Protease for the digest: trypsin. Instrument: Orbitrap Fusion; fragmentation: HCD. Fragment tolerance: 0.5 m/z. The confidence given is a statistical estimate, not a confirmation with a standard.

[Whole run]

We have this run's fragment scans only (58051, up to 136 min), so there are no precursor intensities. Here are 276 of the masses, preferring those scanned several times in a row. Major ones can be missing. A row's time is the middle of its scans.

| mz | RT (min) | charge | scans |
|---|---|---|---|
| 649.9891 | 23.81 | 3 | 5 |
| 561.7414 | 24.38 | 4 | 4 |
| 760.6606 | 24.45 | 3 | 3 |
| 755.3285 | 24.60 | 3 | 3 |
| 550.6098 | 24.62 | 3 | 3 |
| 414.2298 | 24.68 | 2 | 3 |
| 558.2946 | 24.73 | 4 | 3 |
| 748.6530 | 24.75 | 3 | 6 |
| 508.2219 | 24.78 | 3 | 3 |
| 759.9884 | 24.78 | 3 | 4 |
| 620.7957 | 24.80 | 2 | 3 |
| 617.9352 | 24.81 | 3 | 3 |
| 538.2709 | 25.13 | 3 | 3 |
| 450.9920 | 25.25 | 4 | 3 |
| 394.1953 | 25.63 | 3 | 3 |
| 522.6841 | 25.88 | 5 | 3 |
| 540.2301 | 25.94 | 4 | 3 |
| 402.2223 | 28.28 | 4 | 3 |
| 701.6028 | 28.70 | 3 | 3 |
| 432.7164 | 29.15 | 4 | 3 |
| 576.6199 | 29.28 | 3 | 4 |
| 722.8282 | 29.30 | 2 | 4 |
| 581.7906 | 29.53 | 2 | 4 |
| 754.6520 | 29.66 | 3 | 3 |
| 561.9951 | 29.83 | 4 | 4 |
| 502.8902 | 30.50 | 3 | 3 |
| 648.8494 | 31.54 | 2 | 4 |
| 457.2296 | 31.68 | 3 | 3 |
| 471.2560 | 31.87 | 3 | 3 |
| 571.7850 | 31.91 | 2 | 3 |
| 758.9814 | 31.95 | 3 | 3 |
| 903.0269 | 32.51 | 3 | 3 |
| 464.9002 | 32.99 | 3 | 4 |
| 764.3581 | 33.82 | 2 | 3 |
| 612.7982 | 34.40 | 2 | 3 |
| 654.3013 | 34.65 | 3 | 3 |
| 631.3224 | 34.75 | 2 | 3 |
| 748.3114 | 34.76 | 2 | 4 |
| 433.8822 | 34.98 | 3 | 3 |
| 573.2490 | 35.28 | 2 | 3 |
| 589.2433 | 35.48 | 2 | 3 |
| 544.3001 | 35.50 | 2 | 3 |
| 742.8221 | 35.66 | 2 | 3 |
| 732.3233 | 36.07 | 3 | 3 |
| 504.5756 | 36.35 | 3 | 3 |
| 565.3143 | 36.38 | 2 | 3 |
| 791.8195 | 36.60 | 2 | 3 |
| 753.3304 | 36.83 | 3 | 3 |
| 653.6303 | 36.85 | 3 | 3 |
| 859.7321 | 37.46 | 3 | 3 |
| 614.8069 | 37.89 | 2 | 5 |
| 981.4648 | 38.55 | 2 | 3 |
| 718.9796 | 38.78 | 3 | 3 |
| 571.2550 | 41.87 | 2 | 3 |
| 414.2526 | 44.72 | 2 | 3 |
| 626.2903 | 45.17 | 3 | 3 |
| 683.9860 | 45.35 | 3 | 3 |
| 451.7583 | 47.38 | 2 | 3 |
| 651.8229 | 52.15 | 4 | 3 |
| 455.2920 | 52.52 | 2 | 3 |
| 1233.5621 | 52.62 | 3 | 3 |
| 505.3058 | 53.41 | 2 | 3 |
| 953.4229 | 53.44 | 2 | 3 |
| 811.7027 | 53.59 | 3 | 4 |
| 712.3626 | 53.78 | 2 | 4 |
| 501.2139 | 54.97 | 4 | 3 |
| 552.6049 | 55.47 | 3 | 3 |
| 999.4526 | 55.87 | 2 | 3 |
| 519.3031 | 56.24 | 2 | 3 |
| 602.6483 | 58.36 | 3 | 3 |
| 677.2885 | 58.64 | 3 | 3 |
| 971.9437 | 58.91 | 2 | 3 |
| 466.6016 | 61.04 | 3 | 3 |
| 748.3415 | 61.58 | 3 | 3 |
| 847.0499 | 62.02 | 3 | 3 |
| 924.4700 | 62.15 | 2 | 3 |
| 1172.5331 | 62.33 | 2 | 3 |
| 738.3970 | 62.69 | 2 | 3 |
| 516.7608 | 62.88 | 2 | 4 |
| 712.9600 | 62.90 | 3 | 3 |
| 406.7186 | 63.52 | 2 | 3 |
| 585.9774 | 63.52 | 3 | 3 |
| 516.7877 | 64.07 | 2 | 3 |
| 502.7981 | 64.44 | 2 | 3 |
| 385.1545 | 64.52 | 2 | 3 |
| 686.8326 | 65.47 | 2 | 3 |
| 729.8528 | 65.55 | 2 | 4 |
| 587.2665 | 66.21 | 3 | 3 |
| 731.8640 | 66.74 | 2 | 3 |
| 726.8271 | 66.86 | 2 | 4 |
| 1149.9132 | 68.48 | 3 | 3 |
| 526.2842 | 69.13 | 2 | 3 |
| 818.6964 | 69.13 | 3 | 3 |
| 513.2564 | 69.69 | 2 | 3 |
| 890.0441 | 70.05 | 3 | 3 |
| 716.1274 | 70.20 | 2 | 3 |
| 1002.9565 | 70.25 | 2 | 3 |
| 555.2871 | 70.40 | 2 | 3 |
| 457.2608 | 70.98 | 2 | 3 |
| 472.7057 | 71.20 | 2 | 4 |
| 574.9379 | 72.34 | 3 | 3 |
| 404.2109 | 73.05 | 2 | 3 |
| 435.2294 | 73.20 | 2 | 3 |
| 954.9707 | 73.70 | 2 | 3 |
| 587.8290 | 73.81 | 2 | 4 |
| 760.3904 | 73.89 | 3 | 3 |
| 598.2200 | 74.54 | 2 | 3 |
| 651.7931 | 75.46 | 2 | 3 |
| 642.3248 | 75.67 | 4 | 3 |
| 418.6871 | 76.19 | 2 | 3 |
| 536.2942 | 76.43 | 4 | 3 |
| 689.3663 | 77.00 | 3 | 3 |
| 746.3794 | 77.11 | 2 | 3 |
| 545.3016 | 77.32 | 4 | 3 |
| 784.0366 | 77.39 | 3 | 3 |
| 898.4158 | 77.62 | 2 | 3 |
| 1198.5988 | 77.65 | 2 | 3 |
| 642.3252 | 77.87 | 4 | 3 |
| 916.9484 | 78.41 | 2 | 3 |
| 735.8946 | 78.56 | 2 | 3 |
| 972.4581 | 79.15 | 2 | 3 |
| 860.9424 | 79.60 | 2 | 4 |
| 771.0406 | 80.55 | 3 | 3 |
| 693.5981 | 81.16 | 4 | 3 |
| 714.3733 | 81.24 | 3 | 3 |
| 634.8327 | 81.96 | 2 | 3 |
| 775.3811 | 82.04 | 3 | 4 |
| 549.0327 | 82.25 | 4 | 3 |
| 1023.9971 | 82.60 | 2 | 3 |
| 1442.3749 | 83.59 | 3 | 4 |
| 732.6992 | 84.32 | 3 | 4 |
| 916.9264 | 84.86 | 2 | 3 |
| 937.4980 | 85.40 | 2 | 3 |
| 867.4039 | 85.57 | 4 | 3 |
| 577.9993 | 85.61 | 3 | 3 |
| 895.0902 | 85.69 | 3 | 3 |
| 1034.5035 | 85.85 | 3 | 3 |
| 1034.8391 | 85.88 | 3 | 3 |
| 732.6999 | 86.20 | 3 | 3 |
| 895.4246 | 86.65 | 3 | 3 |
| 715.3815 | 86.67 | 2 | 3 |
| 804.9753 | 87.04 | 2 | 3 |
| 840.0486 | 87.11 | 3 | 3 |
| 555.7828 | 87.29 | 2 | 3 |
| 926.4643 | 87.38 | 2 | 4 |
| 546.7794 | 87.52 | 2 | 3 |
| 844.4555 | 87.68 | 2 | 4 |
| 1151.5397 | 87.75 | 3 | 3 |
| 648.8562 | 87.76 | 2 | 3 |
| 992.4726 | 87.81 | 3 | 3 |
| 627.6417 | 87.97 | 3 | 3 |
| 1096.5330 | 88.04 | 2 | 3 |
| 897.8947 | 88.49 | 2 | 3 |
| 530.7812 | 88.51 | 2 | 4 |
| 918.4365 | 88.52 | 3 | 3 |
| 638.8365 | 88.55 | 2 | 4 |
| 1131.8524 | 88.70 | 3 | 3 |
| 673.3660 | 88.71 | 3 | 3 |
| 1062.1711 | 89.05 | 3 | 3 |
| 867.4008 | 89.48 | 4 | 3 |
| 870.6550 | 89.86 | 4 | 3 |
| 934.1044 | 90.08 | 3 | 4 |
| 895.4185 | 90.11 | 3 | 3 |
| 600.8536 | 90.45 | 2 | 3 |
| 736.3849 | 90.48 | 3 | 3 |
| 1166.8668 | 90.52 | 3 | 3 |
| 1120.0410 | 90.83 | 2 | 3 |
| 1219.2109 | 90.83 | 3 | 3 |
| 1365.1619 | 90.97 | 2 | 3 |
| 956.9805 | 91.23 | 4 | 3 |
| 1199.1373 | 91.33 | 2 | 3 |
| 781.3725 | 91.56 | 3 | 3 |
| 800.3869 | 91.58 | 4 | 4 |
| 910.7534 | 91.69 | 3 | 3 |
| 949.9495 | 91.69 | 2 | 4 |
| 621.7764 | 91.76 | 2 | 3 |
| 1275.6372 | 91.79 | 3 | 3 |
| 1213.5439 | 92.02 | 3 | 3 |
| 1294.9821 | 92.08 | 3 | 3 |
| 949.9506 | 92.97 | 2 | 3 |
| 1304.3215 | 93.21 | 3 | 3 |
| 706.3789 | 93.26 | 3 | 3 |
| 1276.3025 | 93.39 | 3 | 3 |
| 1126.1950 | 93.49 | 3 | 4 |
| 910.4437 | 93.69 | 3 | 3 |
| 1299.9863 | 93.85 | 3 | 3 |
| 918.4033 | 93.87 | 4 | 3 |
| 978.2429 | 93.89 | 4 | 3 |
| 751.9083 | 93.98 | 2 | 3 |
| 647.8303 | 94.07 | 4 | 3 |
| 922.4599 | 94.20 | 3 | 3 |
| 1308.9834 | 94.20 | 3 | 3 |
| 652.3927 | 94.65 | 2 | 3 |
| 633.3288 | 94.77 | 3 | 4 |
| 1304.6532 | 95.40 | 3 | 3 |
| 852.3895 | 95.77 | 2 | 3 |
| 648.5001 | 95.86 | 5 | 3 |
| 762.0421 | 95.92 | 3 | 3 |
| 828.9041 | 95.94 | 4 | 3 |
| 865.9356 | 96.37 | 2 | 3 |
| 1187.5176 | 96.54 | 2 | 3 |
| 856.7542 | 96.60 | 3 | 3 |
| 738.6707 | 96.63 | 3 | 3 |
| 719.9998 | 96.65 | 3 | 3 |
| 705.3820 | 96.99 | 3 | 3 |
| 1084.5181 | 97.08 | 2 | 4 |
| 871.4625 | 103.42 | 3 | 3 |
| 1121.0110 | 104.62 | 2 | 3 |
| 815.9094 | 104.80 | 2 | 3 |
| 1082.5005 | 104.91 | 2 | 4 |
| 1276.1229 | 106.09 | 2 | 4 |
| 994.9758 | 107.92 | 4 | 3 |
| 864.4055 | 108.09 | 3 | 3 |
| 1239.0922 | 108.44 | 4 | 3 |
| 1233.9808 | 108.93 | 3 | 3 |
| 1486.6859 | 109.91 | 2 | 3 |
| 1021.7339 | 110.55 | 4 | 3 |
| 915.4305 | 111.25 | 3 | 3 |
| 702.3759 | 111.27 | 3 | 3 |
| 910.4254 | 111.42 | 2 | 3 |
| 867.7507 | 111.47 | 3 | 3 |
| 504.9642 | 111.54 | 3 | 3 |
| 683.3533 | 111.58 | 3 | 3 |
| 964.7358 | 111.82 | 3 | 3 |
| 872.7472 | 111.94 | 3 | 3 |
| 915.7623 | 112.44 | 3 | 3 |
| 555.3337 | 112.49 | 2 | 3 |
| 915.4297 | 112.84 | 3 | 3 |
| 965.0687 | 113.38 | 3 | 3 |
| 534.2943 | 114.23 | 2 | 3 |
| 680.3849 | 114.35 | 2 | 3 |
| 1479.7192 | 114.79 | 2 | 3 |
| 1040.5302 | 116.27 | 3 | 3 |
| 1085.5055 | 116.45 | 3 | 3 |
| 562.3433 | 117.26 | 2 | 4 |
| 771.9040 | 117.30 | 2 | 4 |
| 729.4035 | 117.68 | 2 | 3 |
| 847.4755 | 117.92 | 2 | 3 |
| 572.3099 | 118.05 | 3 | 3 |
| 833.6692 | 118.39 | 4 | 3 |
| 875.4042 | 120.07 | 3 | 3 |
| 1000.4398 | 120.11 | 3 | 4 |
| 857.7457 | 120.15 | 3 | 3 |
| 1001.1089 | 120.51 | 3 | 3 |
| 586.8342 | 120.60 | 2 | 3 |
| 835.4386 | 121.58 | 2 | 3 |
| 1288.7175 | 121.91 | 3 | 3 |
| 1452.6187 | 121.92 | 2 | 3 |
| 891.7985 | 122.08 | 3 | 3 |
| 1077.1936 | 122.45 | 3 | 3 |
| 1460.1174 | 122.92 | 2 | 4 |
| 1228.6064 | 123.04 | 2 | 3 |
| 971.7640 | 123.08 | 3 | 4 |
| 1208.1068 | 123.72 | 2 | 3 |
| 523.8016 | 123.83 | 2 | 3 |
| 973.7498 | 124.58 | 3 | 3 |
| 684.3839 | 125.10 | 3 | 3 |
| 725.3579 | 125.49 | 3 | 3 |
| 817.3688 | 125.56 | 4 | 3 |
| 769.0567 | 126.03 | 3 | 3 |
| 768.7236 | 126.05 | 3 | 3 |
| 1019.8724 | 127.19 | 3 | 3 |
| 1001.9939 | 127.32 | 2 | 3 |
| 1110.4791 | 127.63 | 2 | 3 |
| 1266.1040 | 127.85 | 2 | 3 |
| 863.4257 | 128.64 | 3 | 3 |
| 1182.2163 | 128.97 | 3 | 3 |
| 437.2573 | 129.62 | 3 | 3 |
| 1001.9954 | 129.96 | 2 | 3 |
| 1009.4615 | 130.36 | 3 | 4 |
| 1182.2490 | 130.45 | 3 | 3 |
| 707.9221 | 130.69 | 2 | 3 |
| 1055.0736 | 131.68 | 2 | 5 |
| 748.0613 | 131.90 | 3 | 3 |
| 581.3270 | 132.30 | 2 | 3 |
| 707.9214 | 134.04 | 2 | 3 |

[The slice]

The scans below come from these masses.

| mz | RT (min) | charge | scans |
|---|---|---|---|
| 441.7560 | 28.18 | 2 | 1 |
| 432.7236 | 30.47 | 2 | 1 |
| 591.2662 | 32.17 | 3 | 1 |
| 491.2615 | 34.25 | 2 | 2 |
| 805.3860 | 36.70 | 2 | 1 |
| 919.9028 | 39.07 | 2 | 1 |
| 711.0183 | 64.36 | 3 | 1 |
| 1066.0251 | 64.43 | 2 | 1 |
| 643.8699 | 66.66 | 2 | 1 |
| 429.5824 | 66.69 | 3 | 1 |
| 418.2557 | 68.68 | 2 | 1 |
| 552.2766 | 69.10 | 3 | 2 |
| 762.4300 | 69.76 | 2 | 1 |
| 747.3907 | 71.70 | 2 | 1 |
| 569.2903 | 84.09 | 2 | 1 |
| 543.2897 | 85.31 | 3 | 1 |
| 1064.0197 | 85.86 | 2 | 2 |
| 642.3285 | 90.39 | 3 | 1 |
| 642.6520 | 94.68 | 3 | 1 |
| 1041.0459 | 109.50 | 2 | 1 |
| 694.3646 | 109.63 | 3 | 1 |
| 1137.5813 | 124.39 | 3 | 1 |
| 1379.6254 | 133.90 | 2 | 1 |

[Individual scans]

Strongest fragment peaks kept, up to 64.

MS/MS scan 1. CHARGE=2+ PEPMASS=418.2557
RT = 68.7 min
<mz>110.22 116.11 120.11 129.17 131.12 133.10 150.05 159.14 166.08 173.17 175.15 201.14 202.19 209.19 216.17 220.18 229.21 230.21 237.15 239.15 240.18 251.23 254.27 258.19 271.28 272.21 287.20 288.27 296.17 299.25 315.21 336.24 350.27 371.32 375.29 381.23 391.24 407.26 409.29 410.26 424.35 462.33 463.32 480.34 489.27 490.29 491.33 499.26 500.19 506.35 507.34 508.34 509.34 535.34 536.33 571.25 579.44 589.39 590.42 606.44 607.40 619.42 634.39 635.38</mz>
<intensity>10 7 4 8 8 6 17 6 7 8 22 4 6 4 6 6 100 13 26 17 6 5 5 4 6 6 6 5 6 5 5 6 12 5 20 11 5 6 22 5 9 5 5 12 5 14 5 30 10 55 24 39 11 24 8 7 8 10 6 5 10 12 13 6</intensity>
Top candidate: HTGLVVPL, high
Assignments: y2 +PL = 229.21 | b2 +HT = 239.15 | b3 +G = 296.17 | b5 +LV = 508.34 | b6 +V = 607.40 | b4-H2O = 391.24 | b5-H2O = 490.29 | b6-H2O = 589.39 | a4 = 381.23 | a5 = 480.34 | b5-H2O M+1 = 491.33 | b5 M+1 = 509.34

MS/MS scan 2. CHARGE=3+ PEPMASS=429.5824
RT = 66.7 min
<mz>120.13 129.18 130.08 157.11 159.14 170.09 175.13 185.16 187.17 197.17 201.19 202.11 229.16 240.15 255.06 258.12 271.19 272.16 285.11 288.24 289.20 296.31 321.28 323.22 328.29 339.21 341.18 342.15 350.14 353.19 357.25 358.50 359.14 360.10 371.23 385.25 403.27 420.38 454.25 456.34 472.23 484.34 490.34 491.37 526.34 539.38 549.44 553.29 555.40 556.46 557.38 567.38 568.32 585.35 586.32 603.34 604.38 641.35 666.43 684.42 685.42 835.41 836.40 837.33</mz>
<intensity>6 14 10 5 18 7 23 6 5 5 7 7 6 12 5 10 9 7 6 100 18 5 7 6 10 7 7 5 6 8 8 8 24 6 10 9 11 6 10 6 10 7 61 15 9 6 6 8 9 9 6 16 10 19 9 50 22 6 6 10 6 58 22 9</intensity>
Top candidate: EKVDLVISDLR, very high
Assignments: y1 +R = 175.13 | y2 +L = 288.24 | y3 +D = 403.27 | y3^2+ = 202.11 | y4 +S = 490.34 | y5 +I = 603.34 | b2 +EK = 258.12 | b3 +V = 357.25 | b4 +D = 472.23 | b5 +L = 585.35 | b6 +V = 684.42 | y1-H2O = 157.11 | y2-NH3 = 271.19 | y3-H2O = 385.25 | b2-H2O = 240.15 | b3-H2O = 339.21 | b4-H2O = 454.25 | b5-H2O = 567.38 | b6-H2O = 666.43 | y4 M+1 = 491.37 | b5 M+1 = 586.32 | y5 M+1 = 604.38

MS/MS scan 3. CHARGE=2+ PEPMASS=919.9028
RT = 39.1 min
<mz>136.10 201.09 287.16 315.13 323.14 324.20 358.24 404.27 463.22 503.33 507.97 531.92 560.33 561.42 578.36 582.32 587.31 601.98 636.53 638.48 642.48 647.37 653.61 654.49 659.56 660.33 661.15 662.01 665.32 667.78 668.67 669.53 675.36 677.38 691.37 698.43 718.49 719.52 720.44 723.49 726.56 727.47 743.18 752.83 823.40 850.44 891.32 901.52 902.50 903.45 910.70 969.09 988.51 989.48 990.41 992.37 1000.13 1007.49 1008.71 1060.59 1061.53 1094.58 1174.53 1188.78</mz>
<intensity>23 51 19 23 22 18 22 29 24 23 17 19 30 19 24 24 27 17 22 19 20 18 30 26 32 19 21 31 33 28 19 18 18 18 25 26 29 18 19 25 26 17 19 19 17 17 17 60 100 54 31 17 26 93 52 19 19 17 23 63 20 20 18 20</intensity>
Top candidate: NCSASTSQASPSPCITER, high
Assignments: y6 = 718.49 | y8 +PS = 902.50 | y9 +S = 989.48 | y10 +A = 1060.59 | y11 +Q = 1188.78 | y12^2+ +S = 638.48 | b5 = 463.22 | b9 = 850.44 | b2-NH3 = 201.09 | b4-H2O = 358.24 | b3-H2O or y2-NH3 = 287.16 | precursor-H2O^2+ = 910.70 | y8 M+1 = 903.45 | y9 M+1 = 990.41 | y10 M+1 = 1061.53

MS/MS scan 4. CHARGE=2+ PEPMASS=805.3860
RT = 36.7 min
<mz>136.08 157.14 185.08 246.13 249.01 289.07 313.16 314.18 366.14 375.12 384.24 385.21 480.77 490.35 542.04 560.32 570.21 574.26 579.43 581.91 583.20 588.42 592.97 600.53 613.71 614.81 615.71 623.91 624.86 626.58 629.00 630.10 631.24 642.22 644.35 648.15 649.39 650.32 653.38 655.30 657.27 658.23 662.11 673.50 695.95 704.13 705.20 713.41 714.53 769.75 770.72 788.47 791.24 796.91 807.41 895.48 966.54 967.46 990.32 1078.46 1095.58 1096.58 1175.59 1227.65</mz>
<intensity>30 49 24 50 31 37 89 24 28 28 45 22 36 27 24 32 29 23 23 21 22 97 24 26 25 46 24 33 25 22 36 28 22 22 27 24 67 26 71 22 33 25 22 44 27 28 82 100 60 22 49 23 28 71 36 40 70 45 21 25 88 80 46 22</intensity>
Top candidate: ALQAMEANKYDEAR, very high
Assignments: y2 +AR = 246.13 | y3 +E = 375.12 | y4 +D = 490.35 | y5 +Y = 653.38 | y7 +NK = 895.48 | y8 +A = 966.54 | y9 +E = 1095.58 | y11^2+ +AM = 649.39 | y12^2+ +Q = 713.41 | b2 +AL = 185.08 | b3 +Q = 313.16 | b4 +A = 384.24 | b6 +ME = 644.35 | y9-NH3 = 1078.46 | a2 = 157.14 | imm. Y = 136.08 | y8 M+1 = 967.46

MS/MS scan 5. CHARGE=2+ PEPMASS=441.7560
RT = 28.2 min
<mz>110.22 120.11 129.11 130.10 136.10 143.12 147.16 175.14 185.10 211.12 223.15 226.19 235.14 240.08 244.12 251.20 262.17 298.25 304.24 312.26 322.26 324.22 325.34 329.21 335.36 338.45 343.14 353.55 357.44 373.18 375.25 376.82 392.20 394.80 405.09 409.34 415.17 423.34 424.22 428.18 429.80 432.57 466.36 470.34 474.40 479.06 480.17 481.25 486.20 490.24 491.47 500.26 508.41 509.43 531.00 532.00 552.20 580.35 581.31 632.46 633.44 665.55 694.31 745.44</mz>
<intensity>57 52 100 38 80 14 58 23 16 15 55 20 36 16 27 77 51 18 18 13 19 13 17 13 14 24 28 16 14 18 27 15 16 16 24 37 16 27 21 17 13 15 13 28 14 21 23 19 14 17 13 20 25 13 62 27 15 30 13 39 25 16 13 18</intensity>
Top candidate: HLASVLDK, very high
Assignments: y1 +K = 147.16 | y2 +D = 262.17 | y3 +L = 375.25 | y4 +V = 474.40 | y6 +AS = 632.46 | y7 +L = 745.44 | b2 +HL = 251.20 | b3 +A = 322.26 | b4 +S = 409.34 | b5 +V = 508.41 | y1-H2O = 129.11 | y2-H2O = 244.12 | b3-H2O = 304.24 | a2 = 223.15

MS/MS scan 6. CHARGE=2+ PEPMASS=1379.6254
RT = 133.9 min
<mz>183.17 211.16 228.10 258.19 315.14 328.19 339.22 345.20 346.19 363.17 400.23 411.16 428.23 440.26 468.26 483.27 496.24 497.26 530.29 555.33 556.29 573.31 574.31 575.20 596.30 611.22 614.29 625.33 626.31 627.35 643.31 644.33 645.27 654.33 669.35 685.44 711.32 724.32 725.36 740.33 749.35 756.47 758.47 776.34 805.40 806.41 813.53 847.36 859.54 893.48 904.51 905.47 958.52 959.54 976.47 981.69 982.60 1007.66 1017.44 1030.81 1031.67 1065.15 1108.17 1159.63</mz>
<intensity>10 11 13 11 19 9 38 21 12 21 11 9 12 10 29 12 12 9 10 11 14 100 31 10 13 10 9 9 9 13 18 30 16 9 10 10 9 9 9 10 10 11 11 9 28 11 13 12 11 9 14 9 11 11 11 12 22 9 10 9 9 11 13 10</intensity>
Top candidate: AENISVAQYCQMAN[+0.9840]YLAENAPLQES, low; else AENISVAQYCQMANYLAENAPLQES selected as M+1, very low
Assignments for the leading candidate: y3 +QES = 363.17 | y5 +PL = 573.31 | y6 +A = 644.33 | y7 +N = 758.47 | b3 +AEN = 315.14 | b4 +I = 428.23 | b6 +SV = 614.29 | b7 +A = 685.44 | b8 +Q = 813.53 | b9 +Y = 976.47 | y3-H2O = 345.20 | y5-H2O = 555.33 | y5-NH3 = 556.29 | y6-H2O = 626.31 | y6-NH3 = 627.35 | y7-H2O = 740.33 | b2-H2O = 183.17 | b4-NH3 = 411.16 | b6-H2O = 596.30 | a4 = 400.23 | b9-H2O or y9 = 958.52 | y5 M+1 = 574.31 | y6 M+1 = 645.27

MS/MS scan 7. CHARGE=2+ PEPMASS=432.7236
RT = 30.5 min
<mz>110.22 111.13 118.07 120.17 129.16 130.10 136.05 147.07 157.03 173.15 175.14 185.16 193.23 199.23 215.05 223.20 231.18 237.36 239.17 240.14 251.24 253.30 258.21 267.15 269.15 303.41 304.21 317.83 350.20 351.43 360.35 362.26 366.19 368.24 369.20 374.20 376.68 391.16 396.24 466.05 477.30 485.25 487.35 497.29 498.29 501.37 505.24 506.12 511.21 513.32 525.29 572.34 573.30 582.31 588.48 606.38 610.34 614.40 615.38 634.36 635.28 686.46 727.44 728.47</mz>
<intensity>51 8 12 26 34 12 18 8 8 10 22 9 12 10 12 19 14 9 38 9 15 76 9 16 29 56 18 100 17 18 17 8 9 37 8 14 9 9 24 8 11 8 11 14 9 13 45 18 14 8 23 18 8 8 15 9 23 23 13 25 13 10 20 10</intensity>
Top candidate: HMVHELV, very high
Assignments: y1 +V = 118.07 | y2 +L = 231.18 | y3 +E = 360.35 | y4 +H = 497.29 | y6 +MV = 727.44 | b2 +HM = 269.15 | b3 +V = 368.24 | b4 +H = 505.24 | b4^2+ = 253.30 | b5 +E = 634.36 | b5^2+ = 317.83 | b2-H2O = 251.24 | b3-H2O = 350.20 | b3 M+1 = 369.20 | b4 M+1 = 506.12 | b5 M+1 = 635.28 | y6 M+1 = 728.47

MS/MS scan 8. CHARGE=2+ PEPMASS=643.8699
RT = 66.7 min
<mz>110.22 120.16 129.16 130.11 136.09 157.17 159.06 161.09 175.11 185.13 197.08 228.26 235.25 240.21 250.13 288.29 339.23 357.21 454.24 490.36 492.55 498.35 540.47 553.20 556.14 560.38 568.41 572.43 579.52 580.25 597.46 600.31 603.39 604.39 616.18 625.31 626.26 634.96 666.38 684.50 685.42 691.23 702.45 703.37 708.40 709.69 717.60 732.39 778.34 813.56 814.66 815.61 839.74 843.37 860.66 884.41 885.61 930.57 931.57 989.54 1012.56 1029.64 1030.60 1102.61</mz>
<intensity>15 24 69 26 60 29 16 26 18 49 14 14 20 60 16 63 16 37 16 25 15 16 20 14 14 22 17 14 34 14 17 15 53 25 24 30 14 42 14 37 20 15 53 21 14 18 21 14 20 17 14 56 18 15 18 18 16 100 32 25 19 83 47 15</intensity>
Same neutral mass as scan 2, at another charge and at about the same time. Shared peaks include that scan's b3, b6, y1, y2, y4 and y5.
Top candidate: EKVDLVISDLR, very high
Assignments: y1 +R = 175.11 | y2 +L = 288.29 | y4 +SD = 490.36 | y5 +I = 603.39 | y6 +V = 702.45 | y7 +L = 815.61 | y8 +D = 930.57 | y9 +V = 1029.64 | y10^2+ +K = 579.52 | b3 +EKV = 357.21 | b6 +DLV = 684.50 | b8 +IS = 884.41 | y1-H2O = 157.17 | b2-H2O = 240.21 | b3-H2O = 339.23 | b4-H2O = 454.24 | b5-NH3 = 568.41 | b6-H2O = 666.38 | precursor-H2O^2+ = 634.96 | y5 M+1 = 604.39 | y6 M+1 = 703.37 | y8 M+1 = 931.57 | y9 M+1 = 1030.60

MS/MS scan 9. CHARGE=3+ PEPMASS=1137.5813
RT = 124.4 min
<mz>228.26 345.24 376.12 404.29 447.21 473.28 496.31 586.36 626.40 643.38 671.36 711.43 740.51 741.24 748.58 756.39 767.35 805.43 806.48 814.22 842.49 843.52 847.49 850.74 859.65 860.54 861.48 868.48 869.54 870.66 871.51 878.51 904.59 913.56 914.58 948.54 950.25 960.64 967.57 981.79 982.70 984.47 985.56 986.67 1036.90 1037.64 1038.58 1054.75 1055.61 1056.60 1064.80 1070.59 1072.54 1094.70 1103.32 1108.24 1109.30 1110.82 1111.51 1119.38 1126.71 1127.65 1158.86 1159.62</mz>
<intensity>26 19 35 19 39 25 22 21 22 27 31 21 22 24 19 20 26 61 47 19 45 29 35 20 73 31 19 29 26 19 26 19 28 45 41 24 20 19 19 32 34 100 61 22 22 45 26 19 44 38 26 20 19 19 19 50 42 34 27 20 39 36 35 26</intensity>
Top candidate: (-17.03)-QKAEWQTEPQEPPIPESLAAAAAAAQQLQVAR, high
Assignments: y3 +VAR = 345.24 | y4 +Q = 473.28 | y5 +L = 586.36 | y7 +QQ = 842.49 | y8 +A = 913.56 | y10 +AA = 1055.61 | y11 +A = 1126.71 | b5 = 626.40 | b8 +QTE = 984.47 | b13^2+ = 767.35 | y9-NH3 = 967.57 | b18^2+ or y21^2+ = 1036.90 | y7 M+1 = 843.52 | b8 M+1 = 985.56 | y10 M+1 = 1056.60

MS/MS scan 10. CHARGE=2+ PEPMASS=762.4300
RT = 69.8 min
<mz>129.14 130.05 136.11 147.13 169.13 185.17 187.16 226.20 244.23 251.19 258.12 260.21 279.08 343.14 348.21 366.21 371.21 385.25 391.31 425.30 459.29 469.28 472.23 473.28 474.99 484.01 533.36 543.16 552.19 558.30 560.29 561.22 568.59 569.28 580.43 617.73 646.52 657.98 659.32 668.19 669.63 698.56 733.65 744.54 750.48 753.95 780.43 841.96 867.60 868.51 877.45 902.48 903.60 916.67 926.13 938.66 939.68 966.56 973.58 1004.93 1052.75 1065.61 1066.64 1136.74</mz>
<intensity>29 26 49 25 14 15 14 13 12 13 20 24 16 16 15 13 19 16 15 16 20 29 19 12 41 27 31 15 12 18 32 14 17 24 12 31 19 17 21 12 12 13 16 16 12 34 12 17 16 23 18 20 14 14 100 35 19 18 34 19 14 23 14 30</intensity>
Top candidate: (+27.99)-RQPAVAESVVAQIK, low
Assignments: y1 +K = 147.13 | y2 +I = 260.21 | y4 +AQ = 459.29 | y5 +V = 558.30 | y7 +SV = 744.54 | b1 +(+27.99)-R = 185.17 | b5 = 580.43 | b7 +AE = 780.43 | b9 +SV = 966.56 | b10 +V = 1065.61 | b10^2+ = 533.36 | b11 +A = 1136.74 | y1-H2O = 129.14 | y3-NH3 = 371.21 | b10 M+1 = 1066.64

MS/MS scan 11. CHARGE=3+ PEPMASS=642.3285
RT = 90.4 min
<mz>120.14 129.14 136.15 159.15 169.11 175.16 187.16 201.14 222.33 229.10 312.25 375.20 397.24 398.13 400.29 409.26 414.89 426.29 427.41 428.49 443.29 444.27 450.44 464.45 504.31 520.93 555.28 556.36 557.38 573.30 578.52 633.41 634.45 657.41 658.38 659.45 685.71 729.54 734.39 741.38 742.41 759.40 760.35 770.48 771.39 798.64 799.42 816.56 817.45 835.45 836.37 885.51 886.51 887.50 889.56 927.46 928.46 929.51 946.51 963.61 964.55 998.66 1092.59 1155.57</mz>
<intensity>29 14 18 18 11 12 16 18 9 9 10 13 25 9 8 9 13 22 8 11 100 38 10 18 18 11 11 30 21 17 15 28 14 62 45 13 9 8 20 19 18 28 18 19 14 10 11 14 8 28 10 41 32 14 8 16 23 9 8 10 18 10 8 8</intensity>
Top candidate: GNHYTWPAIDITLPGNR, very high
Assignments: y1 +R = 175.16 | y4 +PGN = 443.29 | y4^2+ = 222.33 | y5 +L = 556.36 | y6 +T = 657.41 | y7 +I = 770.48 | y8 +D = 885.51 | y9 +I = 998.66 | b5 = 573.30 | b6 +W = 759.40 | b8 +PA = 927.46 | b8^2+ = 464.45 | b9^2+ +I = 520.93 | b10 +D = 1155.57 | b10^2+ = 578.52 | b12^2+ +IT = 685.71 | y4-NH3 = 426.29 | b5-H2O = 555.28 | b6-H2O = 741.38 | imm. Y = 136.15 | imm. W = 159.15 | y4-NH3 M+1 = 427.41 | y4 M+1 = 444.27 | b6 M+1 = 760.35

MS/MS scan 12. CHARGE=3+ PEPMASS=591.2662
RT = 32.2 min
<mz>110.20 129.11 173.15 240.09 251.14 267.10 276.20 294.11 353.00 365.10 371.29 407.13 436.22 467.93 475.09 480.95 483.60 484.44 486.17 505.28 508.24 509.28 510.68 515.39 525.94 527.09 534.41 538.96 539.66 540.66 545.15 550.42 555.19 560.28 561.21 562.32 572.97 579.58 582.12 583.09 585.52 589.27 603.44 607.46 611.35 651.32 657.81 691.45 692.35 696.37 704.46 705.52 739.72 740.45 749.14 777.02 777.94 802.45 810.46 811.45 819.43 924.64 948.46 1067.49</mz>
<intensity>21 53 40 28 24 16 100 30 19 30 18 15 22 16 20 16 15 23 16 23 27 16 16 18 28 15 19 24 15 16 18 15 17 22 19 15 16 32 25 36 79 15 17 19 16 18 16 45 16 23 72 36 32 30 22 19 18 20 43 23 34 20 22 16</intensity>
Top candidate: (+27.99)-QHAAMEKEQWNDTR, moderate
Assignments: y2 +TR = 276.20 | y4 +ND = 505.28 | y6 +QW = 819.43 | y7 +E = 948.46 | y7^2+ = 475.09 | y8^2+ +K = 538.96 | y9^2+ +E = 603.44 | y11^2+ +AM = 704.46 | b2 +(+27.99)-QH = 294.11 | b3 +A = 365.10 | b4 +A = 436.22 | b6 +ME = 696.37 | b12^2+ = 749.14 | a1 = 129.11 | y5 or b11^2+ = 691.45 | precursor-H2O^3+ = 585.52 | imm. H = 110.20

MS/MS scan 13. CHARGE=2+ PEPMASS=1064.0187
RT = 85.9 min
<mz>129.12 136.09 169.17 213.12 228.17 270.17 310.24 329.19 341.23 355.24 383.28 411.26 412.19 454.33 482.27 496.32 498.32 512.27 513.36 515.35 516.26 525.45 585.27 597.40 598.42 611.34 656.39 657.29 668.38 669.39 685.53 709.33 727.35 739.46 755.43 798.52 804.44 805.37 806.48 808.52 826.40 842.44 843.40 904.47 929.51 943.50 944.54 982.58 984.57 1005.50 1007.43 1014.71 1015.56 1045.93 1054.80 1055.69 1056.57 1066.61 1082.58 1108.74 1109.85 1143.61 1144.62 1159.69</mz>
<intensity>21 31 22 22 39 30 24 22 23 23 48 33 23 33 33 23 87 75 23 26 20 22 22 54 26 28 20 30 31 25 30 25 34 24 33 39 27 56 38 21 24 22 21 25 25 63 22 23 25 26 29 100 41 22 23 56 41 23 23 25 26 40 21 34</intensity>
Top candidate: VPDGLDSAAASSITCAGVTTYK, high
Assignments: y2 +YK = 310.24 | y3 +T = 411.26 | y4 +T = 512.27 | y5 +V = 611.34 | y6 +G = 668.38 | y7 +A = 739.46 | y8 +C = 842.44 | y9 +T = 943.50 | y11 +SI = 1143.61 | y21^2+ = 1014.71 | b5 = 482.27 | b6 +D = 597.40 | b8 +SA = 755.43 | b9 +A = 826.40 | b11 +AS = 984.57 | y1-H2O = 129.12 | b9-H2O = 808.52 | a2 = 169.17 | a4 = 341.23 | a5 = 454.33 | a7 = 656.39 | a8 = 727.35 | imm. Y = 136.09 | y4 M+1 = 513.36 | b6 M+1 = 598.42 | y9 M+1 = 944.54 | y11 M+1 = 1144.62

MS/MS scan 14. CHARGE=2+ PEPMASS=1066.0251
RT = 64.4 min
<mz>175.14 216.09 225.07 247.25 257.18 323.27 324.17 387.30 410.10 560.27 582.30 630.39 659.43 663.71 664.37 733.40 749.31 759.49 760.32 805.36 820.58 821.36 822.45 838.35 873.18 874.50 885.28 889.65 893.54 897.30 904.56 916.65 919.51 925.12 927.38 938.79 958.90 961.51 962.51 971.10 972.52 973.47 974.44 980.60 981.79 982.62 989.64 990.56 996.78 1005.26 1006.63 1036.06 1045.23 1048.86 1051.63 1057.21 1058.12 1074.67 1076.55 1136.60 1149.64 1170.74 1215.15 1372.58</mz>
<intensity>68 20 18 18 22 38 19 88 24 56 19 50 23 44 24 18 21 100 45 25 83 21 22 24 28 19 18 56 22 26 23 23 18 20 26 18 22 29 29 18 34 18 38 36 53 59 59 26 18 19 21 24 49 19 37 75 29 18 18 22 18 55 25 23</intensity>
Top candidate: SQFEALERPQADEQDIVR, very high
Assignments: y1 +R = 175.14 | y3 +IV = 387.30 | y5 +QD = 630.39 | y6 +E = 759.49 | y7 +D = 874.50 | y10 +PQA = 1170.74 | y14^2+ = 820.58 | y15^2+ +E = 885.28 | b2 +SQ = 216.09 | b7 = 805.36 | b8 +R = 961.51 | b12 = 1372.58 | y2-NH3 = 257.18 | b6-NH3 = 659.43 | precursor-H2O^2+ = 1057.21 | y6 M+1 = 760.32

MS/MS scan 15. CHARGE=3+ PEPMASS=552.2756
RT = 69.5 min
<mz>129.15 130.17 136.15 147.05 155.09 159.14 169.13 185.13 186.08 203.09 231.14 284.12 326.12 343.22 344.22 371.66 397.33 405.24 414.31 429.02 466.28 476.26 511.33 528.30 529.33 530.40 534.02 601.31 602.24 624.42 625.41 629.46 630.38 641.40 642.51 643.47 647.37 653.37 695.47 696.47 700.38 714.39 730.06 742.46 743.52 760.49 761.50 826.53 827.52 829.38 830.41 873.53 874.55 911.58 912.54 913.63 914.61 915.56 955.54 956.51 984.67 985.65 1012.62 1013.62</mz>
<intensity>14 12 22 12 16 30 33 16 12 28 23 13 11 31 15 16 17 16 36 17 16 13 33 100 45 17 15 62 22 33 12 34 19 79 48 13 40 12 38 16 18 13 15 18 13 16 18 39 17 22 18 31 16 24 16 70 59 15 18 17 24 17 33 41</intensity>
Top candidate: PVSSDDVEMAINHIK, very high
Assignments: y1 +K = 147.05 | y3 +HI = 397.33 | y4 +N = 511.33 | y5 +I = 624.42 | y6 +A = 695.47 | y7 +M = 826.53 | y8 +E = 955.54 | y13^2+ = 730.06 | b3 +PVS = 284.12 | b6 +SDD = 601.31 | b7 +V = 700.38 | b8 +E = 829.38 | y1-H2O = 129.15 | a2 = 169.13 | b6 M+1 = 602.24 | y5 M+1 = 625.41 | y6 M+1 = 696.47 | y7 M+1 = 827.52

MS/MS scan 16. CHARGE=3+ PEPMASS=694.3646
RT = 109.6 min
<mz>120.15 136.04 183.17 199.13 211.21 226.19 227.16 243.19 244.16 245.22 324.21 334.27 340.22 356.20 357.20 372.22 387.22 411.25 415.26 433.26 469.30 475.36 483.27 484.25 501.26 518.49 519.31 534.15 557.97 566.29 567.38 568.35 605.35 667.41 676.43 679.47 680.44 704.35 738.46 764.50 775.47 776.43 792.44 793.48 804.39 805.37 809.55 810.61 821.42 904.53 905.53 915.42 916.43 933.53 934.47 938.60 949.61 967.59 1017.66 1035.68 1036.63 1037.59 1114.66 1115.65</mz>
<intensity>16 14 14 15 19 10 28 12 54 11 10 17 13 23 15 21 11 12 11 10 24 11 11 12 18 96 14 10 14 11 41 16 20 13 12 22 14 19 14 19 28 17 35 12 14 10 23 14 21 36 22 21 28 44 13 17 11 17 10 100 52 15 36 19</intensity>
Top candidate: EGFVEQNEIPEELPLLPK, very high
Assignments: y2 +PK = 244.16 | y5 +PLL = 567.38 | y7 +EL = 809.55 | y8 +E = 938.60 | y9 +P = 1035.68 | y9^2+ = 518.49 | b3 +EGF = 334.27 | b4 +V = 433.26 | b7 +EQN = 804.39 | b8 +E = 933.53 | y2-H2O = 226.19 | y2-NH3 = 227.16 | y3-NH3 = 340.22 | y9-H2O = 1017.66 | b4-H2O = 415.26 | b8-H2O = 915.42 | b8-NH3 = 916.43 | imm. F = 120.15 | y5 M+1 = 568.35 | y7 M+1 = 810.61 | b8 M+1 = 934.47 | y9 M+1 = 1036.63

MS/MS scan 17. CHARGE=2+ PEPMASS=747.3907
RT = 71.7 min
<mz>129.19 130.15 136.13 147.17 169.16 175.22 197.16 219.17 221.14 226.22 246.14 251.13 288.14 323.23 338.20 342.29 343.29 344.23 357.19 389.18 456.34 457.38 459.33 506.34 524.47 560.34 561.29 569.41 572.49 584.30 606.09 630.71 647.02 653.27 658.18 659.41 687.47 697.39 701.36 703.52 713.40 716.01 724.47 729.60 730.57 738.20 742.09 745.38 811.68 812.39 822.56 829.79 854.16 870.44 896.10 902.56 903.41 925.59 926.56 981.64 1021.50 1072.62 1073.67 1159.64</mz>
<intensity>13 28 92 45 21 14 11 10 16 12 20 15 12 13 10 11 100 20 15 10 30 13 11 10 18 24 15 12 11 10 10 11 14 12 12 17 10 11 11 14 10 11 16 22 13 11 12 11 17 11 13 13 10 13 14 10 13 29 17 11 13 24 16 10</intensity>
Top candidate: YGNSFNNQLLPVK, very high
Assignments: y1 +K = 147.17 | y2 +V = 246.14 | y3 +P = 343.29 | y4 +L = 456.34 | y5 +L = 569.41 | y6 +Q = 697.39 | y7 +N = 811.68 | y8 +N = 925.59 | y9 +F = 1072.62 | y10 +S = 1159.64 | b2 +YG = 221.14 | y1-H2O = 129.19 | y1-NH3 = 130.15 | b9-NH3 = 1021.50 | y8 M+1 = 926.56 | y9 M+1 = 1073.67

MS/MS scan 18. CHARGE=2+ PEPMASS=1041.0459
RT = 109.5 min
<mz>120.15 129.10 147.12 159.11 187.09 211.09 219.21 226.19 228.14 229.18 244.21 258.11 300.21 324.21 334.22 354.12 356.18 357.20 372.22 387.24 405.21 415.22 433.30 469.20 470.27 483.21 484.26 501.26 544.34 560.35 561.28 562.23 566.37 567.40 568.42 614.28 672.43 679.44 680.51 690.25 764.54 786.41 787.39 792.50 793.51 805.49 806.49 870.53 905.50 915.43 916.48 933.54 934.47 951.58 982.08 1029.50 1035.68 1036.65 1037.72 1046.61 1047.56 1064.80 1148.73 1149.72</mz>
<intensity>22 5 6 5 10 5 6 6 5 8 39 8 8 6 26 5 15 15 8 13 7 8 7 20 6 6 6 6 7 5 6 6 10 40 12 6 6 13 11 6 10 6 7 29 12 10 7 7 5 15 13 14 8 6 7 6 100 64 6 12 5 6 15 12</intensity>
Same neutral mass as scan 16, in a different charge state and at about the same time. Shared peaks include scan 16's b3, b4, b8, y2, y5 and y9.
Top candidate: EGFVEQNEIPEELPLLPK, very high
Assignments: y1 +K = 147.12 | y2 +P = 244.21 | y5 +PLL = 567.40 | y6 +L = 680.51 | y9 +PEE = 1035.68 | y10 +I = 1148.73 | b2 +EG = 187.09 | b3 +F = 334.22 | b4 +V = 433.30 | b5 +E = 562.23 | b6 +Q = 690.25 | b8 +NE = 933.54 | b9 +I = 1046.61 | y1-H2O = 129.10 | y2-H2O = 226.19 | y7-NH3 = 792.50 | b4-H2O = 415.22 | b5-H2O = 544.34 | b6-H2O = 672.43 | b7-H2O = 786.41 | b7-NH3 = 787.39 | b8-H2O = 915.43 | b9-NH3 = 1029.50 | a2 = 159.11 | a4 = 405.21 | a8 = 905.50 | imm. F = 120.15 | y5 M+1 = 568.42 | y7-NH3 M+1 = 793.51 | b8 M+1 = 934.47 | y9 M+1 = 1036.65 | b9 M+1 = 1047.56 | y10 M+1 = 1149.72

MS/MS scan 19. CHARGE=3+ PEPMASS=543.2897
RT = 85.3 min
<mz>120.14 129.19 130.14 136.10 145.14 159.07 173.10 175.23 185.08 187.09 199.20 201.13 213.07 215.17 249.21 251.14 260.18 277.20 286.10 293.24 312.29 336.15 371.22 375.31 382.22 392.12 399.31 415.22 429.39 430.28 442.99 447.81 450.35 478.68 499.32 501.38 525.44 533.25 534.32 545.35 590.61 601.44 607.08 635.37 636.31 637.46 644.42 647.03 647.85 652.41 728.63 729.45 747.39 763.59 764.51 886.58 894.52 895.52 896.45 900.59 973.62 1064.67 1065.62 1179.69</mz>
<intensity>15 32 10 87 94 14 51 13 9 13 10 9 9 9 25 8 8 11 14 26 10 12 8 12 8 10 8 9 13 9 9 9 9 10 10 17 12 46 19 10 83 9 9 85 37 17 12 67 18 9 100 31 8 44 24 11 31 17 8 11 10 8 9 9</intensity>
Top candidate: TAYLDGLMKPYLSR, very high
Assignments: y1 +R = 175.23 | y3 +LS = 375.31 | y5 +PY = 635.37 | y6 +K = 763.59 | y6^2+ = 382.22 | y7 +M = 894.52 | y7^2+ = 447.81 | y9 +GL = 1064.67 | y9^2+ = 533.25 | y10 +D = 1179.69 | y10^2+ = 590.61 | y11^2+ +L = 647.03 | y12^2+ +Y = 728.63 | b2 +TA = 173.10 | b3 +Y = 336.15 | a2 = 145.14 | imm. Y = 136.10 | y5 M+1 = 636.31 | y6 M+1 = 764.51 | y7 M+1 = 895.52

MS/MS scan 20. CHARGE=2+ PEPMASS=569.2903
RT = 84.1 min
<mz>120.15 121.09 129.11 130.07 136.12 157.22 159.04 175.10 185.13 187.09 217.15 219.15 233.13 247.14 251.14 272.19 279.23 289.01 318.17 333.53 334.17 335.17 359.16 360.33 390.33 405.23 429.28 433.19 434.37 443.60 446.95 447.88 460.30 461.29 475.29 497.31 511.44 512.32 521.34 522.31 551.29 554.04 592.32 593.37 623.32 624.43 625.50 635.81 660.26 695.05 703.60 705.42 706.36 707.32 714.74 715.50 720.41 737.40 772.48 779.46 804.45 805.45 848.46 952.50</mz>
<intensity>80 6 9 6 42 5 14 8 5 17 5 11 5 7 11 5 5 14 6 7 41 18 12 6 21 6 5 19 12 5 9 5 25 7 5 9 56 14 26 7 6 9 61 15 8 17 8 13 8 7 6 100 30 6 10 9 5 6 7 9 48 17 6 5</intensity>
Top candidate: DAFVLASVGCR, high
Assignments: y1 +R = 175.10 | y3 +GC = 335.17 | y5 +SV = 521.34 | y6 +A = 592.32 | y7 +L = 705.42 | y8 +V = 804.45 | b2 +DA = 187.09 | b3 +F = 334.17 | b4 +V = 433.19 | y1-H2O = 157.22 | y3-NH3 = 318.17 | a2 = 159.04 | a4 = 405.23 | imm. F = 120.15 | y5 M+1 = 522.31 | y6 M+1 = 593.37 | y7 M+1 = 706.36 | y8 M+1 = 805.45

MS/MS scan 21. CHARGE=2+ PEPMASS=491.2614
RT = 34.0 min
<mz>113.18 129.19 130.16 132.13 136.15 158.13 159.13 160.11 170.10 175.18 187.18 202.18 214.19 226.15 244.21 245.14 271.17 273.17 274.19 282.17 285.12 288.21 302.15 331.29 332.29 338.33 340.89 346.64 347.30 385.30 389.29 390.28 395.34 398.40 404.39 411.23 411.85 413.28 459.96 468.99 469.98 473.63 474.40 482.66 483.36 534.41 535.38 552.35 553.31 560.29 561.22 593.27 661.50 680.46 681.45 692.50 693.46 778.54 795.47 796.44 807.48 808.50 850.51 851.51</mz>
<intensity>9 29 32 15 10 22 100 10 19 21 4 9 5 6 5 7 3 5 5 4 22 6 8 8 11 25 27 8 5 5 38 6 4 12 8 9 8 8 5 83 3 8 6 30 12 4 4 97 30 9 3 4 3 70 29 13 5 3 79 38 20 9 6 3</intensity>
Top candidate: WDKYTIR, very high
Assignments: y1 +R = 175.18 | y2 +I = 288.21 | y3 +T = 389.29 | y4 +Y = 552.35 | y5 +K = 680.46 | y5^2+ = 340.89 | y6 +D = 795.47 | y6^2+ = 398.40 | b2 +WD = 302.15 | b4 +KY = 593.27 | b6 +TI = 807.48 | y1-NH3 = 158.13 | y2-NH3 = 271.17 | y4-H2O = 534.41 | y6-NH3 = 778.54 | b2-NH3 = 285.12 | b3-NH3 = 413.28 | a2 = 274.19 | precursor-H2O^2+ = 482.66 | imm. Y = 136.15 | y3 M+1 = 390.28 | y4 M+1 = 553.31 | y5 M+1 = 681.45 | y6 M+1 = 796.44 | b6 M+1 = 808.50

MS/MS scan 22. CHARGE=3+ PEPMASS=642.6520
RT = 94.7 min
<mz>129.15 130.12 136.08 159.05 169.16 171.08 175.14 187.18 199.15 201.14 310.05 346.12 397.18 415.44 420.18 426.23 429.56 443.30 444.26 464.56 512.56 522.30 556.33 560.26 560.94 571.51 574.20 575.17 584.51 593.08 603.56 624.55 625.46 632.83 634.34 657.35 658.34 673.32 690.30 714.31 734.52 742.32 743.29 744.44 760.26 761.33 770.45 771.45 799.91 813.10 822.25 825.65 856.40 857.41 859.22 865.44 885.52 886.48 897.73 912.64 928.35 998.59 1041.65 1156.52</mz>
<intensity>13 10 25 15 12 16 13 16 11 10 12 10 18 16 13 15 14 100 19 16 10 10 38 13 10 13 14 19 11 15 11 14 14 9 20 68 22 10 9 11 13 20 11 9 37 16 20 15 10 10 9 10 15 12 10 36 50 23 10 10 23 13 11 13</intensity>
Compared with scan 11, this peptide measures about 0.97 Da heavier. The peaks in common include scan 11's y1, y5, y6, y7, y8 and y9.
Top candidate: GN(+0.98)HYTWPAIDITLPGNR, high
Assignments: y1 +R = 175.14 | y3 +GN = 346.12 | y5 +LP = 556.33 | y6 +T = 657.35 | y7 +I = 770.45 | y8 +D = 885.52 | y9 +I = 998.59 | b3 +GN(+0.98)H = 310.05 | b5 +YT = 574.20 | b6 +W = 760.26 | b8 +PA = 928.35 | b10 +ID = 1156.52 | y4-NH3 = 426.23 | y4 or y8^2+ = 443.30 | b6-H2O or b13^2+ = 742.32 | imm. Y = 136.08 | imm. W = 159.05 | y6 M+1 = 658.34 | b6 M+1 = 761.33 | y8 M+1 = 886.48

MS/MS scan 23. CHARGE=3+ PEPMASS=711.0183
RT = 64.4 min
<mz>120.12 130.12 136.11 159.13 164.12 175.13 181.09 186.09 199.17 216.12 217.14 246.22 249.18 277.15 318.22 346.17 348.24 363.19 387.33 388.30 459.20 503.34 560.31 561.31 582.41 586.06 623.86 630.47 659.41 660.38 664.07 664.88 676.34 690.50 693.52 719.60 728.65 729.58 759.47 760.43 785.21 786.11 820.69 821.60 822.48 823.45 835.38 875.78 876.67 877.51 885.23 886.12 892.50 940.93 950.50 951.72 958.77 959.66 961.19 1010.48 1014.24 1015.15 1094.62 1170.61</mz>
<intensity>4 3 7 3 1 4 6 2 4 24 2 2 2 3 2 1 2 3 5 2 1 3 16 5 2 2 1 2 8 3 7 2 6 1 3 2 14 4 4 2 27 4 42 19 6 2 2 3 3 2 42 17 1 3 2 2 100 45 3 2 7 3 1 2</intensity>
Same neutral mass as scan 14, in a different charge state and at about the same time. Shared peaks include scan 14's b2, y1, y3, y5, y6, y10, y14^2+ and y15^2+.
Top candidate: SQFEALERPQADEQDIVR, very high
Assignments: y1 +R = 175.13 | y3 +IV = 387.33 | y5 +QD = 630.47 | y6 +E = 759.47 | y10 = 1170.61 | y10^2+ = 586.06 | y11^2+ +R = 664.07 | y12^2+ +E = 728.65 | y13^2+ +L = 785.21 | y14^2+ +A = 820.69 | y15^2+ +E = 885.23 | y16^2+ +F = 958.77 | b2 +SQ = 216.12 | b3 +F = 363.19 | b6 +EAL = 676.34 | b2-NH3 = 199.17 | b6-NH3 = 659.41 | imm. F = 120.12 | y3 M+1 = 388.30 | b6-NH3 M+1 = 660.38 | y6 M+1 = 760.43

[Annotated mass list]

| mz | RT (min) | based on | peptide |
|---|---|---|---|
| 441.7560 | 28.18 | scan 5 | HLASVLDK |
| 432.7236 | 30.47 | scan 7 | HMVHELV |
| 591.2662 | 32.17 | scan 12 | (+27.99)-QHAAMEKEQWNDTR (uncertain) |
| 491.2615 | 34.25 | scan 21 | WDKYTIR |
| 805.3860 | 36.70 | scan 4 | ALQAMEANKYDEAR |
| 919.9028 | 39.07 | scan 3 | NCSASTSQASPSPCITER |
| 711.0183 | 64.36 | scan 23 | SQFEALERPQADEQDIVR |
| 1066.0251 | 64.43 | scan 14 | SQFEALERPQADEQDIVR |
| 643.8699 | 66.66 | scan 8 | EKVDLVISDLR |
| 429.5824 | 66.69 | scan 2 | EKVDLVISDLR |
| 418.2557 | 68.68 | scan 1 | HTGLVVPL |
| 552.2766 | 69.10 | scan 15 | PVSSDDVEMAINHIK |
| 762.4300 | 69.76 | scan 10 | (+27.99)-RQPAVAESVVAQIK (uncertain) |
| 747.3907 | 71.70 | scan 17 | YGNSFNNQLLPVK |
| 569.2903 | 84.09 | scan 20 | DAFVLASVGCR |
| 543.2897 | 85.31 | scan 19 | TAYLDGLMKPYLSR |
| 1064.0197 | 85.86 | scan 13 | VPDGLDSAAASSITCAGVTTYK |
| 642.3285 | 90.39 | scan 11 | GNHYTWPAIDITLPGNR |
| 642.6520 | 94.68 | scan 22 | GN(+0.98)HYTWPAIDITLPGNR |
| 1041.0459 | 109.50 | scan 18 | EGFVEQNEIPEELPLLPK |
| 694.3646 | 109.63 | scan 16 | EGFVEQNEIPEELPLLPK |
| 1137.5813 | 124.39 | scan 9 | (-17.03)-QKAEWQTEPQEPPIPESLAAAAAAAQQLQVAR |
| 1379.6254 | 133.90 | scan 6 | AENISVAQYCQMAN[+0.9840]YLAENAPLQES (uncertain) |